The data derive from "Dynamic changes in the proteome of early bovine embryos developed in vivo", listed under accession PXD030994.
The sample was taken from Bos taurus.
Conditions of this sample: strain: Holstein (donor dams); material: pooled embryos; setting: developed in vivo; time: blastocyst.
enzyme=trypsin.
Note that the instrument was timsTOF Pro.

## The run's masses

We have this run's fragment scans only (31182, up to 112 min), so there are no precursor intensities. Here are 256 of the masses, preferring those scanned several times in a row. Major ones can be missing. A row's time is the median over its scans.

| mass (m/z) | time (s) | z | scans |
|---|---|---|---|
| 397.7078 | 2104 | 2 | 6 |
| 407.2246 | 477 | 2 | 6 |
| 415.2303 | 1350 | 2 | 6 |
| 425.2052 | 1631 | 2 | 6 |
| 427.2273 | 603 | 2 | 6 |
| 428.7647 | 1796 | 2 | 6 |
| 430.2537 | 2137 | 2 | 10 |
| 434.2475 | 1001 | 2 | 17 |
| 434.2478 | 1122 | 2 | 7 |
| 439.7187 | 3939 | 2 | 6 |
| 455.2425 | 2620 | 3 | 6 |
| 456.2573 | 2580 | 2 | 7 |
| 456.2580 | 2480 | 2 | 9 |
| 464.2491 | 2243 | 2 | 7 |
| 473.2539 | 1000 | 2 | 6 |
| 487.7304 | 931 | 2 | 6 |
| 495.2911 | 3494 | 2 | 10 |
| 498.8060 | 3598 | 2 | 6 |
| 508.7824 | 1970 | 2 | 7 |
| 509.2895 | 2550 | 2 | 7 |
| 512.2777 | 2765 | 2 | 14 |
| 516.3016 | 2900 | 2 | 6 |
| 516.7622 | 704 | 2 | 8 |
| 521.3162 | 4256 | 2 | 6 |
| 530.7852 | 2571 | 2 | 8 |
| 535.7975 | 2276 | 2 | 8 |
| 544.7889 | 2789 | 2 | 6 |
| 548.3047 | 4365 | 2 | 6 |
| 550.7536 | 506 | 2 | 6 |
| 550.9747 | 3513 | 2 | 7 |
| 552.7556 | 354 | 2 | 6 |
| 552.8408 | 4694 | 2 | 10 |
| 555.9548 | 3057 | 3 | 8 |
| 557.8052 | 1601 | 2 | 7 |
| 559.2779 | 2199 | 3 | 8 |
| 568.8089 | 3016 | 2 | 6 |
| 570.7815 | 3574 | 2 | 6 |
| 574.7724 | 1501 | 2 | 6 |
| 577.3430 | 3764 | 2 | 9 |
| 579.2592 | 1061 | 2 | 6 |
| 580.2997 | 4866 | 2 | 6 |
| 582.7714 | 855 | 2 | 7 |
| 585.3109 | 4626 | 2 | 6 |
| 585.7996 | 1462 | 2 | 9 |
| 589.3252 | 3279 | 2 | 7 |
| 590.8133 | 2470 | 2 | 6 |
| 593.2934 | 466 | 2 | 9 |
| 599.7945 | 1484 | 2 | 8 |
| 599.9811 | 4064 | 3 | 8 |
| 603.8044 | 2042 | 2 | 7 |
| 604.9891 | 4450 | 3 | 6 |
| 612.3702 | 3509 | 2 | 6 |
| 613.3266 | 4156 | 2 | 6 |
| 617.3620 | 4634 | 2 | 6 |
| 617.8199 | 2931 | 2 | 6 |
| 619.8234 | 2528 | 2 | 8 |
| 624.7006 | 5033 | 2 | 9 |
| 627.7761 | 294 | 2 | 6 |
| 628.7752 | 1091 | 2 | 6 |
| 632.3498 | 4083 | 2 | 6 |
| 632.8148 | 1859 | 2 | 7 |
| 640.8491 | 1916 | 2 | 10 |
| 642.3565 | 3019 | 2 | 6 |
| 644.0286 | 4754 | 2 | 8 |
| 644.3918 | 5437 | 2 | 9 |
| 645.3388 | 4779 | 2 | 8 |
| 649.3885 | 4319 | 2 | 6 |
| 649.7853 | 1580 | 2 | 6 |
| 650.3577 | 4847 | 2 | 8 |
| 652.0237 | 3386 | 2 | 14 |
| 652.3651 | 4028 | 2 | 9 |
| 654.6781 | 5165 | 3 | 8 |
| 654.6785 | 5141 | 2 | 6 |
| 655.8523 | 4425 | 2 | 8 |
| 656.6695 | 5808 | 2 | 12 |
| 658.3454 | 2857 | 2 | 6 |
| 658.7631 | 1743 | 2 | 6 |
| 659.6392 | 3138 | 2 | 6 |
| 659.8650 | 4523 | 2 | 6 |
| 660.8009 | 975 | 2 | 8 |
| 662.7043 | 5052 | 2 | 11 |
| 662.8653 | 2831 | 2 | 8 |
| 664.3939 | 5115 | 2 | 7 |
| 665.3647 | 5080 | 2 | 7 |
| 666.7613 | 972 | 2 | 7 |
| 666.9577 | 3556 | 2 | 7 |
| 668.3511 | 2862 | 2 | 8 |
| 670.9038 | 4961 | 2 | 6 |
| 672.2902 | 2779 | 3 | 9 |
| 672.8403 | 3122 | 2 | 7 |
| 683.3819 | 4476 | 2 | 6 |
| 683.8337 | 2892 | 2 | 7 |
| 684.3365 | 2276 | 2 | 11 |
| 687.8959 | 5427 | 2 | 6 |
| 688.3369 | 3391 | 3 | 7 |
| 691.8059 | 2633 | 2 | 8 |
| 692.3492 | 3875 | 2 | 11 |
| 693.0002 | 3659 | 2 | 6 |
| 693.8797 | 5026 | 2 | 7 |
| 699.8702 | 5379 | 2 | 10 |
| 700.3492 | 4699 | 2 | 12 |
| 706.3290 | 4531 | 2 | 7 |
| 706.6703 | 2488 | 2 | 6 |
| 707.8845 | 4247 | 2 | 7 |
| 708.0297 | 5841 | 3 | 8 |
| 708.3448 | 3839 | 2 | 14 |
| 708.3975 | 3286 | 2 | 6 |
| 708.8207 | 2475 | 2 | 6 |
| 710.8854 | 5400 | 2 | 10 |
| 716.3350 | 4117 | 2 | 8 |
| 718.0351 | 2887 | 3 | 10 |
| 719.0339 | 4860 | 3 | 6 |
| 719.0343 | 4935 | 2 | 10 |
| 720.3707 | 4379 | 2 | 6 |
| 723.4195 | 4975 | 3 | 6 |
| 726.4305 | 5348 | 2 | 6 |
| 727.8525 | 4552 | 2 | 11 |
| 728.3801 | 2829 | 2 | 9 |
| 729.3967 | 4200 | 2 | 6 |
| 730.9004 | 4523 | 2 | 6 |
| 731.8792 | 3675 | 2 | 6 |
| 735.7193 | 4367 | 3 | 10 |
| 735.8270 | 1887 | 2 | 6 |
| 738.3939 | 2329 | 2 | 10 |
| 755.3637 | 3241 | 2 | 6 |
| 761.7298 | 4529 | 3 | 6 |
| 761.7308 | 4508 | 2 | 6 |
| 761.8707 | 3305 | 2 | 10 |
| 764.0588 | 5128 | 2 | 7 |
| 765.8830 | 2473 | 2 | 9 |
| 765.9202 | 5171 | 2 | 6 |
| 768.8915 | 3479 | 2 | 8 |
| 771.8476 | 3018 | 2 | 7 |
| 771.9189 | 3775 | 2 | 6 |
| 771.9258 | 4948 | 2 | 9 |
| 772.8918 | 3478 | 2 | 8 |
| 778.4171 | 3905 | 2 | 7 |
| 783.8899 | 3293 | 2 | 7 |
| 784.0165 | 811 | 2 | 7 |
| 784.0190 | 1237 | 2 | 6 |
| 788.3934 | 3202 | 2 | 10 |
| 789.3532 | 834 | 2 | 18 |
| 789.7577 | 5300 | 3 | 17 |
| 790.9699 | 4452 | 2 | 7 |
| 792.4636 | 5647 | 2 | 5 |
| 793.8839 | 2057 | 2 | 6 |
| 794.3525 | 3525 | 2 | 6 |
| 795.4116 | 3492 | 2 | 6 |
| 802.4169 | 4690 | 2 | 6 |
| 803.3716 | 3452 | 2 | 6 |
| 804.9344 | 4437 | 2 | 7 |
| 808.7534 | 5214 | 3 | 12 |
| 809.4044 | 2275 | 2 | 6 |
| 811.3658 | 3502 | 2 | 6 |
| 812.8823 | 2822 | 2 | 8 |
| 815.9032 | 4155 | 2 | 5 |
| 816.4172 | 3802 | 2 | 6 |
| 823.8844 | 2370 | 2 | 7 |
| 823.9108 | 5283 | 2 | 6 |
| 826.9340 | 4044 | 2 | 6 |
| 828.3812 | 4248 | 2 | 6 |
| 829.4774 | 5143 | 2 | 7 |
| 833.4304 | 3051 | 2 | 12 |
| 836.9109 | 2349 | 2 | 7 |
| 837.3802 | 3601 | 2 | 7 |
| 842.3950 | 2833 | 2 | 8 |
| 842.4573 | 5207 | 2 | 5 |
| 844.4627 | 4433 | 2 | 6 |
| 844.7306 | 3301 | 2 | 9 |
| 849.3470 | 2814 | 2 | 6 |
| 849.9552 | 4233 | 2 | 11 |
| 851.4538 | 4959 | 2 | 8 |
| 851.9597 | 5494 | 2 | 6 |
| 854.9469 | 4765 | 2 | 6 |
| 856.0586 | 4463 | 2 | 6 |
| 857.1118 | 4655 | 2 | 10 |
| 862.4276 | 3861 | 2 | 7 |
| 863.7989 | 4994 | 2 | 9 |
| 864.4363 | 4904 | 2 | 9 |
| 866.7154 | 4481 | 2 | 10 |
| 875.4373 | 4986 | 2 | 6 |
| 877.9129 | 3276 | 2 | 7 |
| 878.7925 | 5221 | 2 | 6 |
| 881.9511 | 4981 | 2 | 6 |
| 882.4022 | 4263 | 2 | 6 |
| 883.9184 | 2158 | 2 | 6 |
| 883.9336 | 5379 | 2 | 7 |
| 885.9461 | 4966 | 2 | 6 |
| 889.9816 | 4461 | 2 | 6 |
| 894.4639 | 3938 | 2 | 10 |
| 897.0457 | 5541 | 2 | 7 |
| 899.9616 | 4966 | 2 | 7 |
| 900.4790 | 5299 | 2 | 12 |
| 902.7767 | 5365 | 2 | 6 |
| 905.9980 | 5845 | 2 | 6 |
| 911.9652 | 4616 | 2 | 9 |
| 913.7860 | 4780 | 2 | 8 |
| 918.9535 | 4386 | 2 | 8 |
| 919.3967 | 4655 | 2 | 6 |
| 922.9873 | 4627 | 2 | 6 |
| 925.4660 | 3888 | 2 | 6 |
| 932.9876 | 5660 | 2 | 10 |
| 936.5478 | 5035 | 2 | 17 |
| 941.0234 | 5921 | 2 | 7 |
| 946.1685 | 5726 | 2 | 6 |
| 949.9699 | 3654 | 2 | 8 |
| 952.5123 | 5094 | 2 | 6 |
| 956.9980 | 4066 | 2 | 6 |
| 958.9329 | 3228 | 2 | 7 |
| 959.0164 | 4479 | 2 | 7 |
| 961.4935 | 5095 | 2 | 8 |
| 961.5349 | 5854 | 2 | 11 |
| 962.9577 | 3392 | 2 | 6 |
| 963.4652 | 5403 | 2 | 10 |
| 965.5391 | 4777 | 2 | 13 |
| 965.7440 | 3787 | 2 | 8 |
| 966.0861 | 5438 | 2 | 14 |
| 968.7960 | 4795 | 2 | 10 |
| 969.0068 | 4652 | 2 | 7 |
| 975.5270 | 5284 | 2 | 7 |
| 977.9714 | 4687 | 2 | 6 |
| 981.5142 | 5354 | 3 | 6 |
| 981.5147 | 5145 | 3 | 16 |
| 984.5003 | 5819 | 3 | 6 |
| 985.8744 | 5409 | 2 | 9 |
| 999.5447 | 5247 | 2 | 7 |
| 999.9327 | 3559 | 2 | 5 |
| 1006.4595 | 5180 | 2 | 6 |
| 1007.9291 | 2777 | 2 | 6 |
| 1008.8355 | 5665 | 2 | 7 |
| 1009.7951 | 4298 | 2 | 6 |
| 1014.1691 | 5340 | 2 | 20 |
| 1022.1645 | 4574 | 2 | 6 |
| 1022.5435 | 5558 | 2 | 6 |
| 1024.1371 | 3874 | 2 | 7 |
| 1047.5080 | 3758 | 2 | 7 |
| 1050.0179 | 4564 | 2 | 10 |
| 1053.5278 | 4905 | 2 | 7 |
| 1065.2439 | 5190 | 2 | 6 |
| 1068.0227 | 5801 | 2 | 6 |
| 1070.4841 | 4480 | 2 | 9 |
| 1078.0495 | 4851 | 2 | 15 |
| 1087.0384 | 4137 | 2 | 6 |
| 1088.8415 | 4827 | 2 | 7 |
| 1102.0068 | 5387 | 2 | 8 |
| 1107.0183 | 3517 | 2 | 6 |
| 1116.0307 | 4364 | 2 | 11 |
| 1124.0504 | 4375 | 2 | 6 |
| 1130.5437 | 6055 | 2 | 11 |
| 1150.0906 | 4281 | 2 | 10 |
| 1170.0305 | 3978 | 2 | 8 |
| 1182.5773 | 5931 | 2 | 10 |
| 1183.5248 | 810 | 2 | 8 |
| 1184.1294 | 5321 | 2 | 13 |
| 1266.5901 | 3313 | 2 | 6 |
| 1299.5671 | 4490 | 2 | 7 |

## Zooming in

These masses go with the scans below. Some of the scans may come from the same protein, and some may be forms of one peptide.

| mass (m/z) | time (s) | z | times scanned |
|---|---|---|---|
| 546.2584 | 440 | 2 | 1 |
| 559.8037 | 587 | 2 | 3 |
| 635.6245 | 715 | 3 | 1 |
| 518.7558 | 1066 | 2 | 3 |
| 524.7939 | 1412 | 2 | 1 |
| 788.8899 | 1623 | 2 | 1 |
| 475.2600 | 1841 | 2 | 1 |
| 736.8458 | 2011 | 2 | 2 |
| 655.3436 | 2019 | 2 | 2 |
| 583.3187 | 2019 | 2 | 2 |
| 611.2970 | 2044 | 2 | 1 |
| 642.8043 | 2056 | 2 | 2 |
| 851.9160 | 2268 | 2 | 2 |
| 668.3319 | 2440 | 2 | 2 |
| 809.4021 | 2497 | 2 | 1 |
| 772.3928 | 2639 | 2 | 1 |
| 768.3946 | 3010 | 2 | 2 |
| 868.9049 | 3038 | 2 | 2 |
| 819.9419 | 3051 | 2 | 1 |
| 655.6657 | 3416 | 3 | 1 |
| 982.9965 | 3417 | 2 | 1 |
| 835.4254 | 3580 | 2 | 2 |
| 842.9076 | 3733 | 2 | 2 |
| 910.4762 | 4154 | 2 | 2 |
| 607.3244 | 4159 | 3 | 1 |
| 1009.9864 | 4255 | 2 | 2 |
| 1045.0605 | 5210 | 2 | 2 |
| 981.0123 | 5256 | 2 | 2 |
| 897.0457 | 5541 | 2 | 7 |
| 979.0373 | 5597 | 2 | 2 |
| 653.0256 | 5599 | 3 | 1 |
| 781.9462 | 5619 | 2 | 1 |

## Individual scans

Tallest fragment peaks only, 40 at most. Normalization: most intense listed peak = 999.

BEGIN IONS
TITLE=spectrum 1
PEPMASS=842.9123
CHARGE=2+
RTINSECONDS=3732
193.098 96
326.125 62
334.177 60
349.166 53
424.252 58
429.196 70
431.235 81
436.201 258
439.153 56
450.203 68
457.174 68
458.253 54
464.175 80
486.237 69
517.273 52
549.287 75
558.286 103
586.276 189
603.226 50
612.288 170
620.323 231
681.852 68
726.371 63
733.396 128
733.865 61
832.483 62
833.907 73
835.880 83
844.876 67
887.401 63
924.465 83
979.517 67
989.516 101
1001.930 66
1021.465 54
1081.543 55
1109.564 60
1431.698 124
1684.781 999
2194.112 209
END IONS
Peak identities: 349.166 [y3], 436.201 [y4], 549.287 [y5], 620.323 [y6], 733.396 [y7], 832.483 [y8], 979.517 [y9], 334.177 [b3], 193.098 [a2], 833.907 [parent-H2O 2+], 431.235 [internal-M(ox)VLA]
Proposed peptide: GYIDQEM(ox)VLALSDSK, probable, 90%

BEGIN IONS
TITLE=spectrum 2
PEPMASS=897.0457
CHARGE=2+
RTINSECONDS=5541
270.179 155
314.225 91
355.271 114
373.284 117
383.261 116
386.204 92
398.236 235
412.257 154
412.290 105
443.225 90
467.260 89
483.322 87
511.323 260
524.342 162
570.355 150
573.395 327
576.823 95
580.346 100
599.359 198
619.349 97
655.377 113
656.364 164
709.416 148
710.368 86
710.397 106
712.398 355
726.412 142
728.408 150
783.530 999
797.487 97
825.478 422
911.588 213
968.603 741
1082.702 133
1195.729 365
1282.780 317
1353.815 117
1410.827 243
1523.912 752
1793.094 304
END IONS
Peak identities: 373.284 [y3], 573.395 [y5], 783.530 [y7], 911.588 [y8], 968.603 [y9], 1195.729 [y12], 1282.780 [y13], 1353.815 [y14], 1410.827 [y15], 1523.912 [y16], 270.179 [b3], 383.261 [b4], 511.323 [b6], 655.377 [b8], 712.398 [b9], 825.478 [b10], 355.271 [y3-H2O], 580.346 [b7-H2O], 797.487 [a10], 1793.094 [parent], 524.342 [internal-PLSLL]
Proposed peptide: VAVLGASGGIGQPLSLLLK, confident, 99%

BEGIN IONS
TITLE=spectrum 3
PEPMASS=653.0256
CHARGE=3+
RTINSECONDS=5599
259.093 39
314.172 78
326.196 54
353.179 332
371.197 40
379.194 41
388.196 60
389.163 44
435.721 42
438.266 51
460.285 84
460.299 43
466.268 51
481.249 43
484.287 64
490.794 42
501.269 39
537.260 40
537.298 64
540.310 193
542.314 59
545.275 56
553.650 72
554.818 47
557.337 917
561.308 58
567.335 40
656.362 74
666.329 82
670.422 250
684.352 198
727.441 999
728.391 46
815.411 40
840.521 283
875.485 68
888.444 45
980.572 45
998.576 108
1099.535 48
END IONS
Peak identities: 460.285 [y4], 557.337 [y5], 670.422 [y6], 727.441 [y7], 840.521 [y8], 684.352 [b6], 888.444 [b8], 540.310 [y5-NH3], 980.572 [y10-H2O], 490.794 [y10-H2O 2+], 554.818 [y12-H2O 2+], 728.391 [y15-H2O 2+], 353.179 [b3-H2O], 466.268 [b4-H2O], 537.298 [b5-H2O], 1099.535 [b11-H2O], 656.362 [a6]
Proposed peptide: EQLLAEFGAGTLGLPALTR, probable, 90%

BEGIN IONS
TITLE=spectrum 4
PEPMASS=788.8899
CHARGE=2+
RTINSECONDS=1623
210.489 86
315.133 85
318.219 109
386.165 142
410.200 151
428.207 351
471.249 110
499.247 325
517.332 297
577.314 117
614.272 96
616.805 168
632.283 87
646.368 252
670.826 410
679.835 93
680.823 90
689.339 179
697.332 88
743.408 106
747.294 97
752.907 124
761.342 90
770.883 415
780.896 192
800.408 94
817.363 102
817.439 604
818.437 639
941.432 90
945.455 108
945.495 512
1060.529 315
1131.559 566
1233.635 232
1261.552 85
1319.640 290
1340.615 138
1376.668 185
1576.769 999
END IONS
Peak identities: 517.332 [y5], 646.368 [y6], 817.439 [y8], 945.495 [y9], 1060.529 [y10], 1131.559 [y11], 616.805 [y12 2+], 1319.640 [y13], 1376.668 [y14], 632.283 [b7], 817.363 [b9], 800.408 [y8-NH3], 679.835 [y14-H2O 2+], 428.207 [b5-H2O], 499.247 [b6-H2O], 614.272 [b7-H2O], 1576.769 [parent], 818.437 [y8 iso1]
Proposed peptide: SIGSTADQGNESIVAK, confident, 99%

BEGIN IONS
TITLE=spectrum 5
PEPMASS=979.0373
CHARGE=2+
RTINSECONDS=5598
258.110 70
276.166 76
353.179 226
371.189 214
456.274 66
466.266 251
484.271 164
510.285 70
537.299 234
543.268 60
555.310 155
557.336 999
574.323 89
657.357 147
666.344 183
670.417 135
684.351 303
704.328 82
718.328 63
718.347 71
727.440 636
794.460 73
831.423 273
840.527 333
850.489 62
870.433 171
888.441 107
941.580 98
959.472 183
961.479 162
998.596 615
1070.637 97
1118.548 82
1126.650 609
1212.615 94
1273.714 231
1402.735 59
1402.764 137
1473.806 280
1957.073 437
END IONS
Same neutral mass as scan 3, in a different charge state and at about the same time. The peaks in common include that scan's b6, b8, y5, y6, y7 and y8.
Peak identities: 276.166 [y2], 557.336 [y5], 670.417 [y6], 727.440 [y7], 840.527 [y8], 941.580 [y9], 998.596 [y10], 1126.650 [y12], 1273.714 [y13], 1402.764 [y14], 1473.806 [y15], 850.489 [y17 2+], 258.110 [b2], 371.189 [b3], 484.271 [b4], 555.310 [b5], 684.351 [b6], 831.423 [b7], 888.441 [b8], 959.472 [b9], 353.179 [b3-H2O], 466.266 [b4-H2O], 537.299 [b5-H2O], 666.344 [b6-H2O], 870.433 [b8-H2O], 1212.615 [b12-H2O], 1957.073 [parent]
Proposed peptide: EQLLAEFGAGTLGLPALTR, confident, 99%

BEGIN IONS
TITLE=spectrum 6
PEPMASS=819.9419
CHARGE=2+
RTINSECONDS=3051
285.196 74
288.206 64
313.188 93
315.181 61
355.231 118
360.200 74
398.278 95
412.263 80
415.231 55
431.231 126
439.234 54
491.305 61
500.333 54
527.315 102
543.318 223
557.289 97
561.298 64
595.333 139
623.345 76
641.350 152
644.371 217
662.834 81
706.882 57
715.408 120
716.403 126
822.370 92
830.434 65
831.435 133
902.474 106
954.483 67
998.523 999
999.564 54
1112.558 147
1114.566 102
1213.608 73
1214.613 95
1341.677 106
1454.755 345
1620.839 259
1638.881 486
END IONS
Peak identities: 288.206 [y2], 543.318 [y5], 644.371 [y6], 715.408 [y7], 830.434 [y8], 998.523 [y10], 1112.558 [y11], 1213.608 [y12], 1341.677 [y14], 1454.755 [y15], 355.231 [b4], 527.315 [b6], 641.350 [b7], 662.834 [y14-NH3 2+], 623.345 [b7-H2O], 1638.881 [parent], 1214.613 [y12 iso1]
Proposed peptide: ALIGATNPADATPGTIR, confident, 99%

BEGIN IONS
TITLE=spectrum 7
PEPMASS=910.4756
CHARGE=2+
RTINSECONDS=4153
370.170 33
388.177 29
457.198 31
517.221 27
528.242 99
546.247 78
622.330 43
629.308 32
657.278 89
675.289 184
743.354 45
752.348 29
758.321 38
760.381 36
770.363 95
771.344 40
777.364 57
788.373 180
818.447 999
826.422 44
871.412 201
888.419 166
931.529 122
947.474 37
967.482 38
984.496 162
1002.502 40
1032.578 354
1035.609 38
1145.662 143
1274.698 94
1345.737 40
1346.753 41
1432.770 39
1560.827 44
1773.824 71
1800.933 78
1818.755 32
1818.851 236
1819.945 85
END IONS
Peak identities: 622.330 [y5], 818.447 [y7], 931.529 [y8], 1032.578 [y9], 1145.662 [y10], 1274.698 [y11], 1345.737 [y12], 1432.770 [y13], 1560.827 [y14], 388.177 [b4], 546.247 [b6], 675.289 [b7], 788.373 [b8], 1002.502 [b10], 370.170 [b4-H2O], 457.198 [b5-H2O], 528.242 [b6-H2O], 657.278 [b7-H2O], 770.363 [b8-H2O], 771.344 [b8-NH3], 871.412 [b9-H2O], 984.496 [b10-H2O], 760.381 [a8], 1819.945 [parent]
Proposed peptide: SATQSAEITIPVTFQAR, confident, 99%

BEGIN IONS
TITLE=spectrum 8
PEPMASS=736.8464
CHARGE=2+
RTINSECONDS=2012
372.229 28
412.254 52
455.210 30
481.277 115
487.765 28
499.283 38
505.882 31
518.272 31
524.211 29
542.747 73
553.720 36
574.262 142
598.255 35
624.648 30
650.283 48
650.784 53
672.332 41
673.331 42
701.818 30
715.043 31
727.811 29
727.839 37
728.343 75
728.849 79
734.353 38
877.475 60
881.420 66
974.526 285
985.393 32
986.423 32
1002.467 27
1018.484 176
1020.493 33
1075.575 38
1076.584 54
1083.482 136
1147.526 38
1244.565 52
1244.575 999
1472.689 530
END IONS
Peak identities: 518.272 [y4], 734.353 [y6], 881.420 [y7], 1018.484 [y8], 1147.526 [y9], 574.262 [y9 2+], 1244.575 [y10], 672.332 [y11 2+], 455.210 [b4], 598.255 [b10-H2O 2+], 727.839 [parent-H2O 2+], 728.343 [parent-NH3 2+], 1472.689 [parent], 728.849 [parent-NH3 2+ iso1]
Proposed peptide: EVPEHFSEEELK, confident, 99%

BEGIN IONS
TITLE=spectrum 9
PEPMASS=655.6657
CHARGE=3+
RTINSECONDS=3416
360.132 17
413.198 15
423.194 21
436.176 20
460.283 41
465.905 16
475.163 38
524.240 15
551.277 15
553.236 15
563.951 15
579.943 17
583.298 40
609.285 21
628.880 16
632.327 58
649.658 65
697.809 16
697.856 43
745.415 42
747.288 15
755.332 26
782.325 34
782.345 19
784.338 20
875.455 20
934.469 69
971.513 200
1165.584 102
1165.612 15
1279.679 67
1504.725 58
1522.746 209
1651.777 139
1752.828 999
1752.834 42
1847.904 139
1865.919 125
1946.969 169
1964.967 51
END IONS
Peak identities: 460.283 [y4], 632.327 [y6], 745.415 [y7], 971.513 [y9], 1165.584 [y11], 583.298 [y11 2+], 1522.746 [y14], 1651.777 [y15], 1752.834 [y16], 1865.919 [y17], 1504.725 [y14-H2O], 1847.904 [y17-H2O], 649.658 [parent-H2O 3+], 1964.967 [parent], 423.194 [internal-DIGH], 475.163 [internal-TEED]
Proposed peptide: VLTEEDIGHPEIGDAITR, confident, 99%

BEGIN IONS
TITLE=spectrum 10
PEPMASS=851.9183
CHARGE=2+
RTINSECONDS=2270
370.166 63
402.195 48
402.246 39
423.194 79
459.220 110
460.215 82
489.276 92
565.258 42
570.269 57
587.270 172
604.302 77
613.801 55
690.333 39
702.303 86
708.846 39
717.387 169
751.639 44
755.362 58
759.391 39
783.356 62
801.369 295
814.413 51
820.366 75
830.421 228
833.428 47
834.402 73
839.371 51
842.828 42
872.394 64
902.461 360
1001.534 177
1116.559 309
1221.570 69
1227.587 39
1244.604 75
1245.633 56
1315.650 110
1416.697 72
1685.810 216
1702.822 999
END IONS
Peak identities: 402.246 [y3], 489.276 [y4], 604.302 [y5], 717.387 [y6], 902.461 [y8], 1001.534 [y9], 1116.559 [y10], 1244.604 [y11], 1315.650 [y12], 1416.697 [y13], 708.846 [y13 2+], 459.220 [b5], 587.270 [b6], 702.303 [b7], 801.369 [b8], 872.394 [b9], 1227.587 [y11-NH3], 613.801 [y11-H2O 2+], 370.166 [b4-H2O], 783.356 [b8-H2O], 1702.822 [parent], 402.195 [internal-QTTA]
Proposed peptide: GQTTAQDVANLDSVQR, confident, 99%

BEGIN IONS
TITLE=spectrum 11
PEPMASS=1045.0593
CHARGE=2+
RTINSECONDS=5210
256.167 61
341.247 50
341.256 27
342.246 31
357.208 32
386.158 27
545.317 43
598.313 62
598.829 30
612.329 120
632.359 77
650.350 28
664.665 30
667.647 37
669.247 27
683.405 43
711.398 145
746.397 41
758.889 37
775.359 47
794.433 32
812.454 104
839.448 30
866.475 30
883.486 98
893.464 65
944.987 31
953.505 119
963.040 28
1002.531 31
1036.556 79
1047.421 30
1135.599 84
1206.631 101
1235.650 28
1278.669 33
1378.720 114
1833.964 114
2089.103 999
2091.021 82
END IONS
Peak identities: 632.359 [y6], 746.397 [y7], 893.464 [y8], 1135.599 [y10], 1206.631 [y11], 1378.720 [y13], 1833.964 [y18], 256.167 [b3], 612.329 [b7], 711.398 [b8], 812.454 [b9], 883.486 [b10], 357.208 [y3-H2O], 794.433 [b9-H2O], 683.405 [a8], 1036.556 [parent-NH3 2+], 2089.103 [parent]
Proposed peptide: LAAIGGEVTAAELFNSGIIDK, probable, 90%

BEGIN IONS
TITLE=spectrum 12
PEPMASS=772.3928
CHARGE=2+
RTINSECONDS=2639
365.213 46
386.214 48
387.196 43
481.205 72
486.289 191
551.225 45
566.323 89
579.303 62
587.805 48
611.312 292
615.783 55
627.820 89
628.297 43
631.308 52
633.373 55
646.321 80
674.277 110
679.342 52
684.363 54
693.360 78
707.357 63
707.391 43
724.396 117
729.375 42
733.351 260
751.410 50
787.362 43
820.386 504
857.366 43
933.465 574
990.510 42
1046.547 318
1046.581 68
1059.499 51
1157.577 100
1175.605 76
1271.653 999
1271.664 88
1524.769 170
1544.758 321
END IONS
Peak identities: 486.289 [y4], 646.321 [y5], 733.351 [y6], 820.386 [y7], 933.465 [y8], 1046.547 [y9], 587.805 [y10 2+], 1271.664 [y11], 693.360 [y12 2+], 611.312 [b6], 724.396 [b7], 1157.577 [y10-NH3], 627.820 [y11-NH3 2+], 481.205 [b5-NH3]
Proposed peptide: ASNPQILSSC(cam)PEIK, confident, 99%

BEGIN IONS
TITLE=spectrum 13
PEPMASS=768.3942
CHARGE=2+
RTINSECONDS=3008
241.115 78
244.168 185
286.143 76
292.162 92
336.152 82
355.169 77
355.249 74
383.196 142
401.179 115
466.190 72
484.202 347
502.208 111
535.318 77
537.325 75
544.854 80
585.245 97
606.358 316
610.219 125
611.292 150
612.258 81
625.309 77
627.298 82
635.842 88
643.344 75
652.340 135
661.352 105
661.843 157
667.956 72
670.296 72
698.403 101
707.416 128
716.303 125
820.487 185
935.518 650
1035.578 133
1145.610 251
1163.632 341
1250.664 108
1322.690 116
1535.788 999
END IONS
Peak identities: 244.168 [y2], 535.318 [y4], 606.358 [y5], 707.416 [y6], 820.487 [y7], 935.518 [y8], 1163.632 [y10], 1250.664 [y11], 661.352 [y12 2+], 286.143 [b3], 502.208 [b5], 716.303 [b7], 1145.610 [y10-H2O], 652.340 [y12-H2O 2+], 484.202 [b5-H2O], 1535.788 [parent], 336.152 [internal-TAY]
Proposed peptide: DVASEVDLTAYKPK, confident, 99%

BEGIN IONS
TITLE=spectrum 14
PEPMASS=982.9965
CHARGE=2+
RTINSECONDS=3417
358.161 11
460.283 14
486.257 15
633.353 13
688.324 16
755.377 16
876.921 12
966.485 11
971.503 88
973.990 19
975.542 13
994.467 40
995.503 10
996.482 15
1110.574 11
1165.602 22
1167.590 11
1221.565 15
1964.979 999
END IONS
The same neutral mass as scan 9, at another charge and at about the same time. The peaks in common include that scan's y4, y9 and y11.
Peak identities: 460.283 [y4], 971.503 [y9], 486.257 [y9 2+], 1165.602 [y11], 876.921 [y16 2+], 994.467 [b9], 966.485 [a9], 973.990 [parent-H2O 2+], 1964.979 [parent]
Proposed peptide: VLTEEDIGHPEIGDAITR, possible, 60%; alternatively something unlisted, possible, 40%

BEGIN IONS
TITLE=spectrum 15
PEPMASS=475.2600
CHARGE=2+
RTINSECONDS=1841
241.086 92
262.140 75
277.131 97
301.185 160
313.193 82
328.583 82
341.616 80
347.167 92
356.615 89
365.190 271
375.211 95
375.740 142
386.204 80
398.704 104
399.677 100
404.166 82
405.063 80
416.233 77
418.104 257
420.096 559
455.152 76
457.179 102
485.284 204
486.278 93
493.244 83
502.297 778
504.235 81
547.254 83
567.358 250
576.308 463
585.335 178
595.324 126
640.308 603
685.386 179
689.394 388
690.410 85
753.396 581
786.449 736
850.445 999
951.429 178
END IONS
Peak identities: 365.190 [y3], 493.244 [y4], 640.308 [y5], 753.396 [y6], 850.445 [y7], 585.335 [b5], 301.185 [y3-CH4SO], 576.308 [y5-CH4SO], 689.394 [y6-CH4SO], 786.449 [y7-CH4SO], 347.167 [internal-FQA]
Proposed peptide: VPLFQAM(ox)K, confident, 99%

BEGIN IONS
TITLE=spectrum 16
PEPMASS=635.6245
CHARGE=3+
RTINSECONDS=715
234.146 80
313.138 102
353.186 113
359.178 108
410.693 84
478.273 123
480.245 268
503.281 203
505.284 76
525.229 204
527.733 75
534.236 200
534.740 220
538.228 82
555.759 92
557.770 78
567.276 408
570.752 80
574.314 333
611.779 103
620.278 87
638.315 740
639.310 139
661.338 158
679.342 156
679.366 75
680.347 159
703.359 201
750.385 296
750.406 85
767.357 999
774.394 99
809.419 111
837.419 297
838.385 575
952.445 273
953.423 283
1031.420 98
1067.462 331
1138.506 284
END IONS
Peak identities: 234.146 [y2], 480.245 [y4], 567.276 [y5], 638.315 [y6], 767.357 [y7], 838.385 [y8], 953.423 [y9], 478.273 [b4], 679.342 [b6], 750.385 [b7], 837.419 [b8], 952.445 [b9], 1067.462 [b10], 534.236 [b10 2+], 1138.506 [b11], 503.281 [y5-CH4SO], 703.359 [y7-CH4SO], 774.394 [y8-CH4SO], 410.693 [y8-H2O 2+], 574.314 [b5-H2O], 661.338 [b6-H2O], 525.229 [b10-H2O 2+], 809.419 [a8], 534.740 [b10 2+ iso1]
Proposed peptide: LVHQNSASDDAEASM(ox)VSK, confident, 99%

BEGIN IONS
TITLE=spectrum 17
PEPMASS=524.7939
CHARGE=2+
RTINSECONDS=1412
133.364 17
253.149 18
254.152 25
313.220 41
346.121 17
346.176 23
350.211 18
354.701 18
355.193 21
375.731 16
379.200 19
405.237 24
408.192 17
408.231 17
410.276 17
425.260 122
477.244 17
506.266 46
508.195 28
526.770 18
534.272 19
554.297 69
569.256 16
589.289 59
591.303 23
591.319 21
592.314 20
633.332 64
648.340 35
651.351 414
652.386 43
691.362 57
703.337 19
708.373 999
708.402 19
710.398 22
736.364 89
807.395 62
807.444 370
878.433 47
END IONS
Peak identities: 425.260 [y3], 554.297 [y4], 651.351 [y5], 708.373 [y6], 807.444 [y7], 408.231 [y3-NH3], 633.332 [y5-H2O], 346.176 [y6-NH3 2+], 477.244 [internal-PELH]
Proposed peptide: AGLVGPELHR, confident, 99%

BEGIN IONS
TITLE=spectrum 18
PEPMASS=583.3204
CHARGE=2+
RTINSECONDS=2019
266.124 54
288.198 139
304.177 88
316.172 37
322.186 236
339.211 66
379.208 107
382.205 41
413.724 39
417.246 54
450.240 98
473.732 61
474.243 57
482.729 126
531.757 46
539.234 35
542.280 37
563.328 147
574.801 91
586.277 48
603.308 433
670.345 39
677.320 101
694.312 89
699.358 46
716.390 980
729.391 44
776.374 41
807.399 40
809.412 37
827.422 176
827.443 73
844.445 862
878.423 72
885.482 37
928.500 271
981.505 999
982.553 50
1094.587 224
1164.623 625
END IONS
Peak identities: 288.198 [y2], 417.246 [y3], 603.308 [y5], 716.390 [y6], 844.445 [y7], 981.505 [y8], 1094.587 [y9], 322.186 [b3], 450.240 [b4], 563.328 [b5], 878.423 [b8], 586.277 [y5-NH3], 699.358 [y6-NH3], 827.422 [y7-NH3], 413.724 [y7-H2O 2+], 304.177 [b3-H2O], 574.801 [parent-NH3 2+], 266.124 [internal-HQ], 379.208 [internal-LHQ]
Proposed peptide: ALHQLGEELR, confident, 99%

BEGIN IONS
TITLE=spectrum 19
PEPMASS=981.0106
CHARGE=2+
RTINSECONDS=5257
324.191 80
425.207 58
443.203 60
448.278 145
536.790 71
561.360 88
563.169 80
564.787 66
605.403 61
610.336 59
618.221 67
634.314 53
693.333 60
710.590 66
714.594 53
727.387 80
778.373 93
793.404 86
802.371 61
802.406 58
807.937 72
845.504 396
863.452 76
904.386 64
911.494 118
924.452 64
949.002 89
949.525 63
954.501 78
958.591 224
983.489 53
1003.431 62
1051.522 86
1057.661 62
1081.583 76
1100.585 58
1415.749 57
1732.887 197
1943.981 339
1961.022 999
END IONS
Peak identities: 448.278 [y4], 561.360 [y5], 845.504 [y8], 958.591 [y9], 1057.661 [y10], 1415.749 [y13], 1732.887 [y16], 904.386 [b8], 1003.431 [b9], 324.191 [b3-H2O], 1961.022 [parent]
Proposed peptide: EVLM(ox)GNDEVIGQVLSTLK, probable, 90%

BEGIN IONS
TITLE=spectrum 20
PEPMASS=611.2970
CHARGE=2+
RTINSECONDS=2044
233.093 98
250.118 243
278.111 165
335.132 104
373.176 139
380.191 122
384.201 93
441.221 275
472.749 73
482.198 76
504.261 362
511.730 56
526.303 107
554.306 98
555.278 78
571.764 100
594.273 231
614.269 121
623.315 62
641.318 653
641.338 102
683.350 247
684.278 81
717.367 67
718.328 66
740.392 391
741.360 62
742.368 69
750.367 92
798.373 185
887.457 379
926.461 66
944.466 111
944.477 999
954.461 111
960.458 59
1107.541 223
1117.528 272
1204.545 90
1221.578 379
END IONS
Peak identities: 504.261 [y4], 641.318 [y5], 740.392 [y6], 887.457 [y7], 944.477 [y8], 472.749 [y8 2+], 1107.541 [y9], 278.111 [b2], 335.132 [b3], 482.198 [b4], 718.328 [b6], 960.458 [b8], 373.176 [y3-H2O], 623.315 [y5-H2O], 926.461 [y8-H2O], 250.118 [a2], 1221.578 [parent], 380.191 [internal-HIE], 384.201 [internal-FVH], 441.221 [internal-GFVH]
Proposed peptide: NYGFVHIEDK, confident, 99%

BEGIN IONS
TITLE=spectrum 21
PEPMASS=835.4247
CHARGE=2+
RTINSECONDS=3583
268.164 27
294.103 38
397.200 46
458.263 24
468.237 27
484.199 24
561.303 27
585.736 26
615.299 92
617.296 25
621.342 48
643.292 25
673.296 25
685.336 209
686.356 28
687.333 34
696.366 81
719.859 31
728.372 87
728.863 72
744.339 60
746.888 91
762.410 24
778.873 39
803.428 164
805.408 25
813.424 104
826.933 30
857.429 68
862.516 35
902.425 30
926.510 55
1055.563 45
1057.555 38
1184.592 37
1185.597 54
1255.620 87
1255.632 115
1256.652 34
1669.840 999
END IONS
Peak identities: 685.336 [y5], 813.424 [y6], 926.510 [y7], 1055.563 [y8], 1184.592 [y9], 1255.632 [y10], 728.372 [y12 2+], 778.873 [y13 2+], 615.299 [b6], 744.339 [b7], 857.429 [b8], 621.342 [y5-CH4SO], 862.516 [y7-CH4SO], 696.366 [y12-CH4SO 2+], 719.859 [y12-NH3 2+], 746.888 [y13-CH4SO 2+], 268.164 [b3-H2O], 397.200 [b4-H2O], 468.237 [b5-H2O], 803.428 [parent-CH4SO 2+], 1669.840 [parent]
Proposed peptide: LTAEAEELKPFFM(ox)K, confident, 99%

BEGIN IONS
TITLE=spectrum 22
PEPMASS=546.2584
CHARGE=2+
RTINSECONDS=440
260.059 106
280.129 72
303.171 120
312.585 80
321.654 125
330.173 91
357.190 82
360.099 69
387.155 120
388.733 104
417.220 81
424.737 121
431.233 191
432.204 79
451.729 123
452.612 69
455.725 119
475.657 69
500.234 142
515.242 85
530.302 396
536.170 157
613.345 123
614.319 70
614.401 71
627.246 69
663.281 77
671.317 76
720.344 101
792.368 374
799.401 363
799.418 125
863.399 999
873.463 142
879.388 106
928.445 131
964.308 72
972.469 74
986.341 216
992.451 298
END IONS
Peak identities: 431.233 [y3], 530.302 [y4], 792.368 [y6], 863.399 [y7], 432.204 [y7 2+], 992.451 [y8], 799.401 [y7-CH4SO], 928.445 [y8-CH4SO]
Proposed peptide: VEADM(ox)VQQR, confident, 99%

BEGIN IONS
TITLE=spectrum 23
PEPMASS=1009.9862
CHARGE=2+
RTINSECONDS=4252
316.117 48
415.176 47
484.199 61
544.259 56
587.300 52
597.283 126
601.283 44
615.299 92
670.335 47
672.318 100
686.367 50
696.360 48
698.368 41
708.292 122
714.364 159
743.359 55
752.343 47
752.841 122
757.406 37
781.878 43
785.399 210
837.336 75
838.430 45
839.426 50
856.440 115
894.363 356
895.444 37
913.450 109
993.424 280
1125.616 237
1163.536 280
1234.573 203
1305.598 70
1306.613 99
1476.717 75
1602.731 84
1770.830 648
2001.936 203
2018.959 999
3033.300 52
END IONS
Peak identities: 708.292 [y5], 837.336 [y6], 894.363 [y7], 993.424 [y8], 1163.536 [y10], 1234.573 [y11], 1305.598 [y12], 544.259 [b5], 615.299 [b6], 714.364 [b7], 785.399 [b8], 856.440 [b9], 913.450 [b10], 1125.616 [b12], 597.283 [b6-H2O], 696.360 [b7-H2O], 838.430 [b9-H2O], 895.444 [b10-H2O], 587.300 [a6], 686.367 [a7], 757.406 [a8], 2018.959 [parent]
Proposed peptide: LSVDEAVAAGLVGEEM(ox)QER, confident, 99%

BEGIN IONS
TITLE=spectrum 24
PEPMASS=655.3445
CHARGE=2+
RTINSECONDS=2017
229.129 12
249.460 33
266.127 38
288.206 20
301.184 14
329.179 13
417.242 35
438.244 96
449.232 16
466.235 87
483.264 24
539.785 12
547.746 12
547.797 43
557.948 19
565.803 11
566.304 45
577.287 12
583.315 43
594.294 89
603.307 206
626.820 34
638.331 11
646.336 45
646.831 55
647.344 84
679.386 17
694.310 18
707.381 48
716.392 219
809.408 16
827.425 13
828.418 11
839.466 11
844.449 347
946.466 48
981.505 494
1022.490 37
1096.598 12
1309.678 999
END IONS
Against scan 18, this peptide measures about 144.05 Da heavier. The peaks in common include that scan's y2, y3, y5, y6, y7 and y8. Shifted by that mass: that scan's b3 to 466.235 (b5 here), b4 to 594.294 (b6 here), b5 to 707.381 (b7 here), b8 to 1022.490 (b10 here).
Peak identities: 288.206 [y2], 417.242 [y3], 603.307 [y5], 716.392 [y6], 844.449 [y7], 981.505 [y8], 547.797 [y9 2+], 583.315 [y10 2+], 329.179 [b4], 466.235 [b5], 594.294 [b6], 707.381 [b7], 1022.490 [b10], 827.425 [y7-NH3], 301.184 [a4], 438.244 [a5], 566.304 [a6], 679.386 [a7], 646.336 [parent-H2O 2+], 646.831 [parent-NH3 2+], 1309.678 [parent]
Proposed peptide: GSALHQLGEELR, confident, 99%

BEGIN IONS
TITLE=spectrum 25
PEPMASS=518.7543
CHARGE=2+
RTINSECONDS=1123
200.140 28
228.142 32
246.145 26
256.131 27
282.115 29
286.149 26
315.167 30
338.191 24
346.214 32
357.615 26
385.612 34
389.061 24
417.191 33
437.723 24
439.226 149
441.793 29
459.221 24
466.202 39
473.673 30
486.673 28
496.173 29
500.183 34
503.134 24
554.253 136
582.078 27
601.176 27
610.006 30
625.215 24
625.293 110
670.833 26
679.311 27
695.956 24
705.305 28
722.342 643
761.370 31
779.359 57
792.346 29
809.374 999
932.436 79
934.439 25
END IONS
Peak identities: 439.226 [y3], 554.253 [y4], 625.293 [y5], 722.342 [y6], 809.374 [y7], 315.167 [b3], 792.346 [y7-NH3], 200.140 [a2]
Proposed peptide: NISPADTYR, confident, 99%

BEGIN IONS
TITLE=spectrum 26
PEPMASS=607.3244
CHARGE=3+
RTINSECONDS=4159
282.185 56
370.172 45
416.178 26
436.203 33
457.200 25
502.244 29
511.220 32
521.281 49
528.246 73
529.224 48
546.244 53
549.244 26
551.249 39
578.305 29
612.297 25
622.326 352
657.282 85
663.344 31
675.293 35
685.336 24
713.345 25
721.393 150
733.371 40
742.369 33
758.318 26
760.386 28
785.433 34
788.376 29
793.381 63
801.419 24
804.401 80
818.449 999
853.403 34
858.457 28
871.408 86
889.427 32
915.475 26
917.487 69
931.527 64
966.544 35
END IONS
The same neutral mass as scan 7, at another charge and at about the same time. Recurring here: that scan's b6, b7, b8, y5, y7 and y8.
Peak identities: 521.281 [y4], 622.326 [y5], 721.393 [y6], 818.449 [y7], 931.527 [y8], 546.244 [b6], 675.293 [b7], 788.376 [b8], 889.427 [b9], 801.419 [y7-NH3], 858.457 [y16-NH3 2+], 370.172 [b4-H2O], 457.200 [b5-H2O], 528.246 [b6-H2O], 529.224 [b6-NH3], 657.282 [b7-H2O], 871.408 [b9-H2O], 760.386 [a8], 416.178 [internal-QSAE]
Proposed peptide: SATQSAEITIPVTFQAR, confident, 99%

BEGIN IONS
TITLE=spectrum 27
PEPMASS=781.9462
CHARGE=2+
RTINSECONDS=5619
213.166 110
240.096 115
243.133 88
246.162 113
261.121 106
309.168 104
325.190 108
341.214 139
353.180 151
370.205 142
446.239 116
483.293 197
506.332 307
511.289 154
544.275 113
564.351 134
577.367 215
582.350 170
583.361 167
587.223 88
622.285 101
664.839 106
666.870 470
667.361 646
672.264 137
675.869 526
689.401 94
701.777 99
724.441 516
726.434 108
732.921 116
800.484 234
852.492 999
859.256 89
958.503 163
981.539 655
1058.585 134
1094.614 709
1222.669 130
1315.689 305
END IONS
Peak identities: 506.332 [y4], 577.367 [y5], 724.441 [y6], 852.492 [y8], 981.539 [y9], 1094.614 [y10], 1222.669 [y11], 675.869 [y12 2+], 341.214 [b3], 582.350 [b5], 666.870 [y12-H2O 2+], 667.361 [y12-NH3 2+], 564.351 [b5-H2O], 243.133 [internal-LE], 370.205 [internal-IQQ], 483.293 [internal-IQQL]
Proposed peptide: VIQQLEGAFALVFK, confident, 99%

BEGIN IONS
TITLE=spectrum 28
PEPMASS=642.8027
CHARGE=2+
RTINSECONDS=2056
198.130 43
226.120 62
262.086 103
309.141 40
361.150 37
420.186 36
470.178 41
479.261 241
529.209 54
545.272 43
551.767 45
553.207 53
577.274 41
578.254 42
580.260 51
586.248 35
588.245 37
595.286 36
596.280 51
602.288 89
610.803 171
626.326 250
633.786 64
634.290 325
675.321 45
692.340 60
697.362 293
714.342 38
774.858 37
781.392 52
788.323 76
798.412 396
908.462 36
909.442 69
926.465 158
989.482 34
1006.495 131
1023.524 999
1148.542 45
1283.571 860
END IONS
Peak identities: 479.261 [y4], 626.326 [y5], 697.362 [y6], 798.412 [y7], 926.465 [y8], 1023.524 [y9], 262.086 [b2], 588.245 [b5], 781.392 [y7-NH3], 908.462 [y8-H2O], 909.442 [y8-NH3], 1006.495 [y9-NH3], 595.286 [b6-CH4SO], 610.803 [parent-CH4SO 2+], 634.290 [parent-NH3 2+], 226.120 [internal-PQ], 545.272 [internal-PQTAF], 692.340 [internal-PQTAFF]
Proposed peptide: M(ox)NPQTAFFQGK, confident, 99%

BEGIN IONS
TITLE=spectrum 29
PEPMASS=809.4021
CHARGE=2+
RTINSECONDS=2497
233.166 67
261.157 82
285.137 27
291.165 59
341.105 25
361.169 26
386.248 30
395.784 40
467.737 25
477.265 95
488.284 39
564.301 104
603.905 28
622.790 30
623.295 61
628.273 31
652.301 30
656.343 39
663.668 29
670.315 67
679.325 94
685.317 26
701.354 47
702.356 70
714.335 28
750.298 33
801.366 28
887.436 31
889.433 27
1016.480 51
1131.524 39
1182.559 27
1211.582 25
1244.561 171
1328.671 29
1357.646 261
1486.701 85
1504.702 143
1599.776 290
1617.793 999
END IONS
Peak identities: 291.165 [y3], 477.265 [y5], 564.301 [y6], 701.354 [y7], 887.436 [y8], 1016.480 [y9], 1244.561 [y11], 622.790 [y11 2+], 1357.646 [y12], 679.325 [y12 2+], 1504.702 [y13], 261.157 [b2], 488.284 [b4], 670.315 [y12-H2O 2+], 1486.701 [y13-H2O], 714.335 [b6-NH3], 233.166 [a2], 1617.793 [parent], 361.169 [internal-SSVS]
Proposed peptide: IFINNEWHSSVSGK, confident, 99%

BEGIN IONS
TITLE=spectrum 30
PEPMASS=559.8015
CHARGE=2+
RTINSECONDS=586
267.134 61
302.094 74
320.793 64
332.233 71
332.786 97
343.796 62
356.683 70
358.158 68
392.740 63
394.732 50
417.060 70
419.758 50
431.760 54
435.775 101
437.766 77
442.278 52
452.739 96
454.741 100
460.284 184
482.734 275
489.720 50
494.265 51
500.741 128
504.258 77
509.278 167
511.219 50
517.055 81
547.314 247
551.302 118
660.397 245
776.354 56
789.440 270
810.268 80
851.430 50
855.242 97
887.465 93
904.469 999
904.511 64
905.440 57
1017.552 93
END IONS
Peak identities: 332.233 [y3], 460.284 [y4], 547.314 [y5], 660.397 [y6], 789.440 [y7], 904.469 [y8], 452.739 [y8 2+], 1017.552 [y9], 509.278 [y9 2+], 358.158 [internal-LDE]
Proposed peptide: TLDELSQGKK, confident, 99%

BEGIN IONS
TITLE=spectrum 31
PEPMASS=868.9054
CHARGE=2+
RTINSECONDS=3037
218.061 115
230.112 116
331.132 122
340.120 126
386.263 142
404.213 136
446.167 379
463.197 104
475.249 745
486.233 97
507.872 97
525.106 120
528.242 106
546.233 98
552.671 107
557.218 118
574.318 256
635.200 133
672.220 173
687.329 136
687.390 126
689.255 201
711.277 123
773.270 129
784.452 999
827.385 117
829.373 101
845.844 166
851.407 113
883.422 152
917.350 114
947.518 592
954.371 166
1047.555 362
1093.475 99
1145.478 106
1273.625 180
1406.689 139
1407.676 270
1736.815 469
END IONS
Peak identities: 404.213 [y3], 475.249 [y4], 574.318 [y5], 784.452 [y7], 947.518 [y8], 1406.689 [y12], 218.061 [b2], 446.167 [b4], 689.255 [b6], 1273.625 [y11-H2O], 672.220 [b6-NH3], 773.270 [b7-NH3], 1145.478 [b10-H2O], 1736.815 [parent]
Proposed peptide: GC(cam)LDQDTYPLVAEQK, confident, 99%

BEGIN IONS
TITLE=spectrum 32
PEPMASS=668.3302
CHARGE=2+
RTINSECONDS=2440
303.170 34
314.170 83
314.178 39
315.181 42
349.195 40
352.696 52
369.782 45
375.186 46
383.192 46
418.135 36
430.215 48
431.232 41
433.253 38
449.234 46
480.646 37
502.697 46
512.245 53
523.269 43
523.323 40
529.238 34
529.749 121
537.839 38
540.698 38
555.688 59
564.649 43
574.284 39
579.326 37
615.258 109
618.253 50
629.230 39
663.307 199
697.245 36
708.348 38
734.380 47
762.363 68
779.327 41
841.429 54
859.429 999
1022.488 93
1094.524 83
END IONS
Peak identities: 663.307 [y5], 859.429 [y7], 430.215 [y7 2+], 1022.488 [y8], 314.170 [b3], 574.284 [b5], 418.135 [internal-C(cam)QE]
Proposed peptide: ELAYPVC(cam)QEVK, probable, 90%

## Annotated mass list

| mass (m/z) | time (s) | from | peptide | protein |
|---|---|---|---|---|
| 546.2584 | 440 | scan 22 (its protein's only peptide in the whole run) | VEADM(ox)VQQR | MRPS5 (rests on one peptide) |
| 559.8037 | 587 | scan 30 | TLDELSQGKK | EPPK1 |
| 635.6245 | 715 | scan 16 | LVHQNSASDDAEASM(ox)VSK | Cullin-1 (A0AAA9TP30) |
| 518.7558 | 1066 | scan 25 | NISPADTYR | NACHT domain-containing protein (A0A3Q1MRD1) |
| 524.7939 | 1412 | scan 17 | AGLVGPELHR | EPPK1 |
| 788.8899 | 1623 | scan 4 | SIGSTADQGNESIVAK | RACGAP1 |
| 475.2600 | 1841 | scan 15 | VPLFQAM(ox)K | EPPK1 |
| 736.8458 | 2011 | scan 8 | EVPEHFSEEELK | TRMT10C |
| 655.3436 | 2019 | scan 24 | GSALHQLGEELR | EPPK1 |
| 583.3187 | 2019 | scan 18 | ALHQLGEELR | EPPK1 |
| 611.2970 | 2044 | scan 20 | NYGFVHIEDK | RBM4 |
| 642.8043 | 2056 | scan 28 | M(ox)NPQTAFFQGK | SCP2 |
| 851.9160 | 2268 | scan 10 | GQTTAQDVANLDSVQR | EPPK1 |
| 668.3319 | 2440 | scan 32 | ELAYPVC(cam)QEVK | WARS2 |
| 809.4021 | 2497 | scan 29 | IFINNEWHSSVSGK | ALDH1A1 |
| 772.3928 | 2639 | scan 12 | ASNPQILSSC(cam)PEIK | PLPBP |
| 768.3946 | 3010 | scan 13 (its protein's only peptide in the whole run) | DVASEVDLTAYKPK | ESF1 (rests on one peptide) |
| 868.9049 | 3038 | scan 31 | GC(cam)LDQDTYPLVAEQK | EPPK1 |
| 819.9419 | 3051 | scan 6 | ALIGATNPADATPGTIR | NME3 |
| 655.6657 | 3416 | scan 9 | VLTEEDIGHPEIGDAITR | FDPS |
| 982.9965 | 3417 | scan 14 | VLTEEDIGHPEIGDAITR (uncertain) | FDPS, if the peptide is right |
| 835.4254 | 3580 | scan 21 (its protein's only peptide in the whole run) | LTAEAEELKPFFM(ox)K | SOAT1 (rests on one peptide) |
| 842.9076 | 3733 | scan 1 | GYIDQEM(ox)VLALSDSK | EPPK1 |
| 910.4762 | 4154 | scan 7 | SATQSAEITIPVTFQAR | HSPB1 |
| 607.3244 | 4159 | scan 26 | SATQSAEITIPVTFQAR | HSPB1 |
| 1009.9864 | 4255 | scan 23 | LSVDEAVAAGLVGEEM(ox)QER | EPPK1 |
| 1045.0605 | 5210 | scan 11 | LAAIGGEVTAAELFNSGIIDK | EPPK1 |
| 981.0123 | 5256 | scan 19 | EVLM(ox)GNDEVIGQVLSTLK | ATP6AP1 |
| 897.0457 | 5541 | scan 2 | VAVLGASGGIGQPLSLLLK | MDH2 |
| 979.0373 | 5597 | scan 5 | EQLLAEFGAGTLGLPALTR | EPPK1 |
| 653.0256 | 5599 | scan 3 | EQLLAEFGAGTLGLPALTR | EPPK1 |
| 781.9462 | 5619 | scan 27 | VIQQLEGAFALVFK | GFPT1 |

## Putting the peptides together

- Scans 1, 3, 5, 10, 11, 15, 17, 18, 23, 24, 30 and 31: 11 peptides of Epiplakin 1 (EPPK1, A0A3Q1LMV9). These scans cover residues 344-353, 374-381, 589-604, 1067-1081, 1542-1551, 1846-1866, 1947-1965, 2032-2046, 2419-2430 and 2544-2562 of its 3449 residues.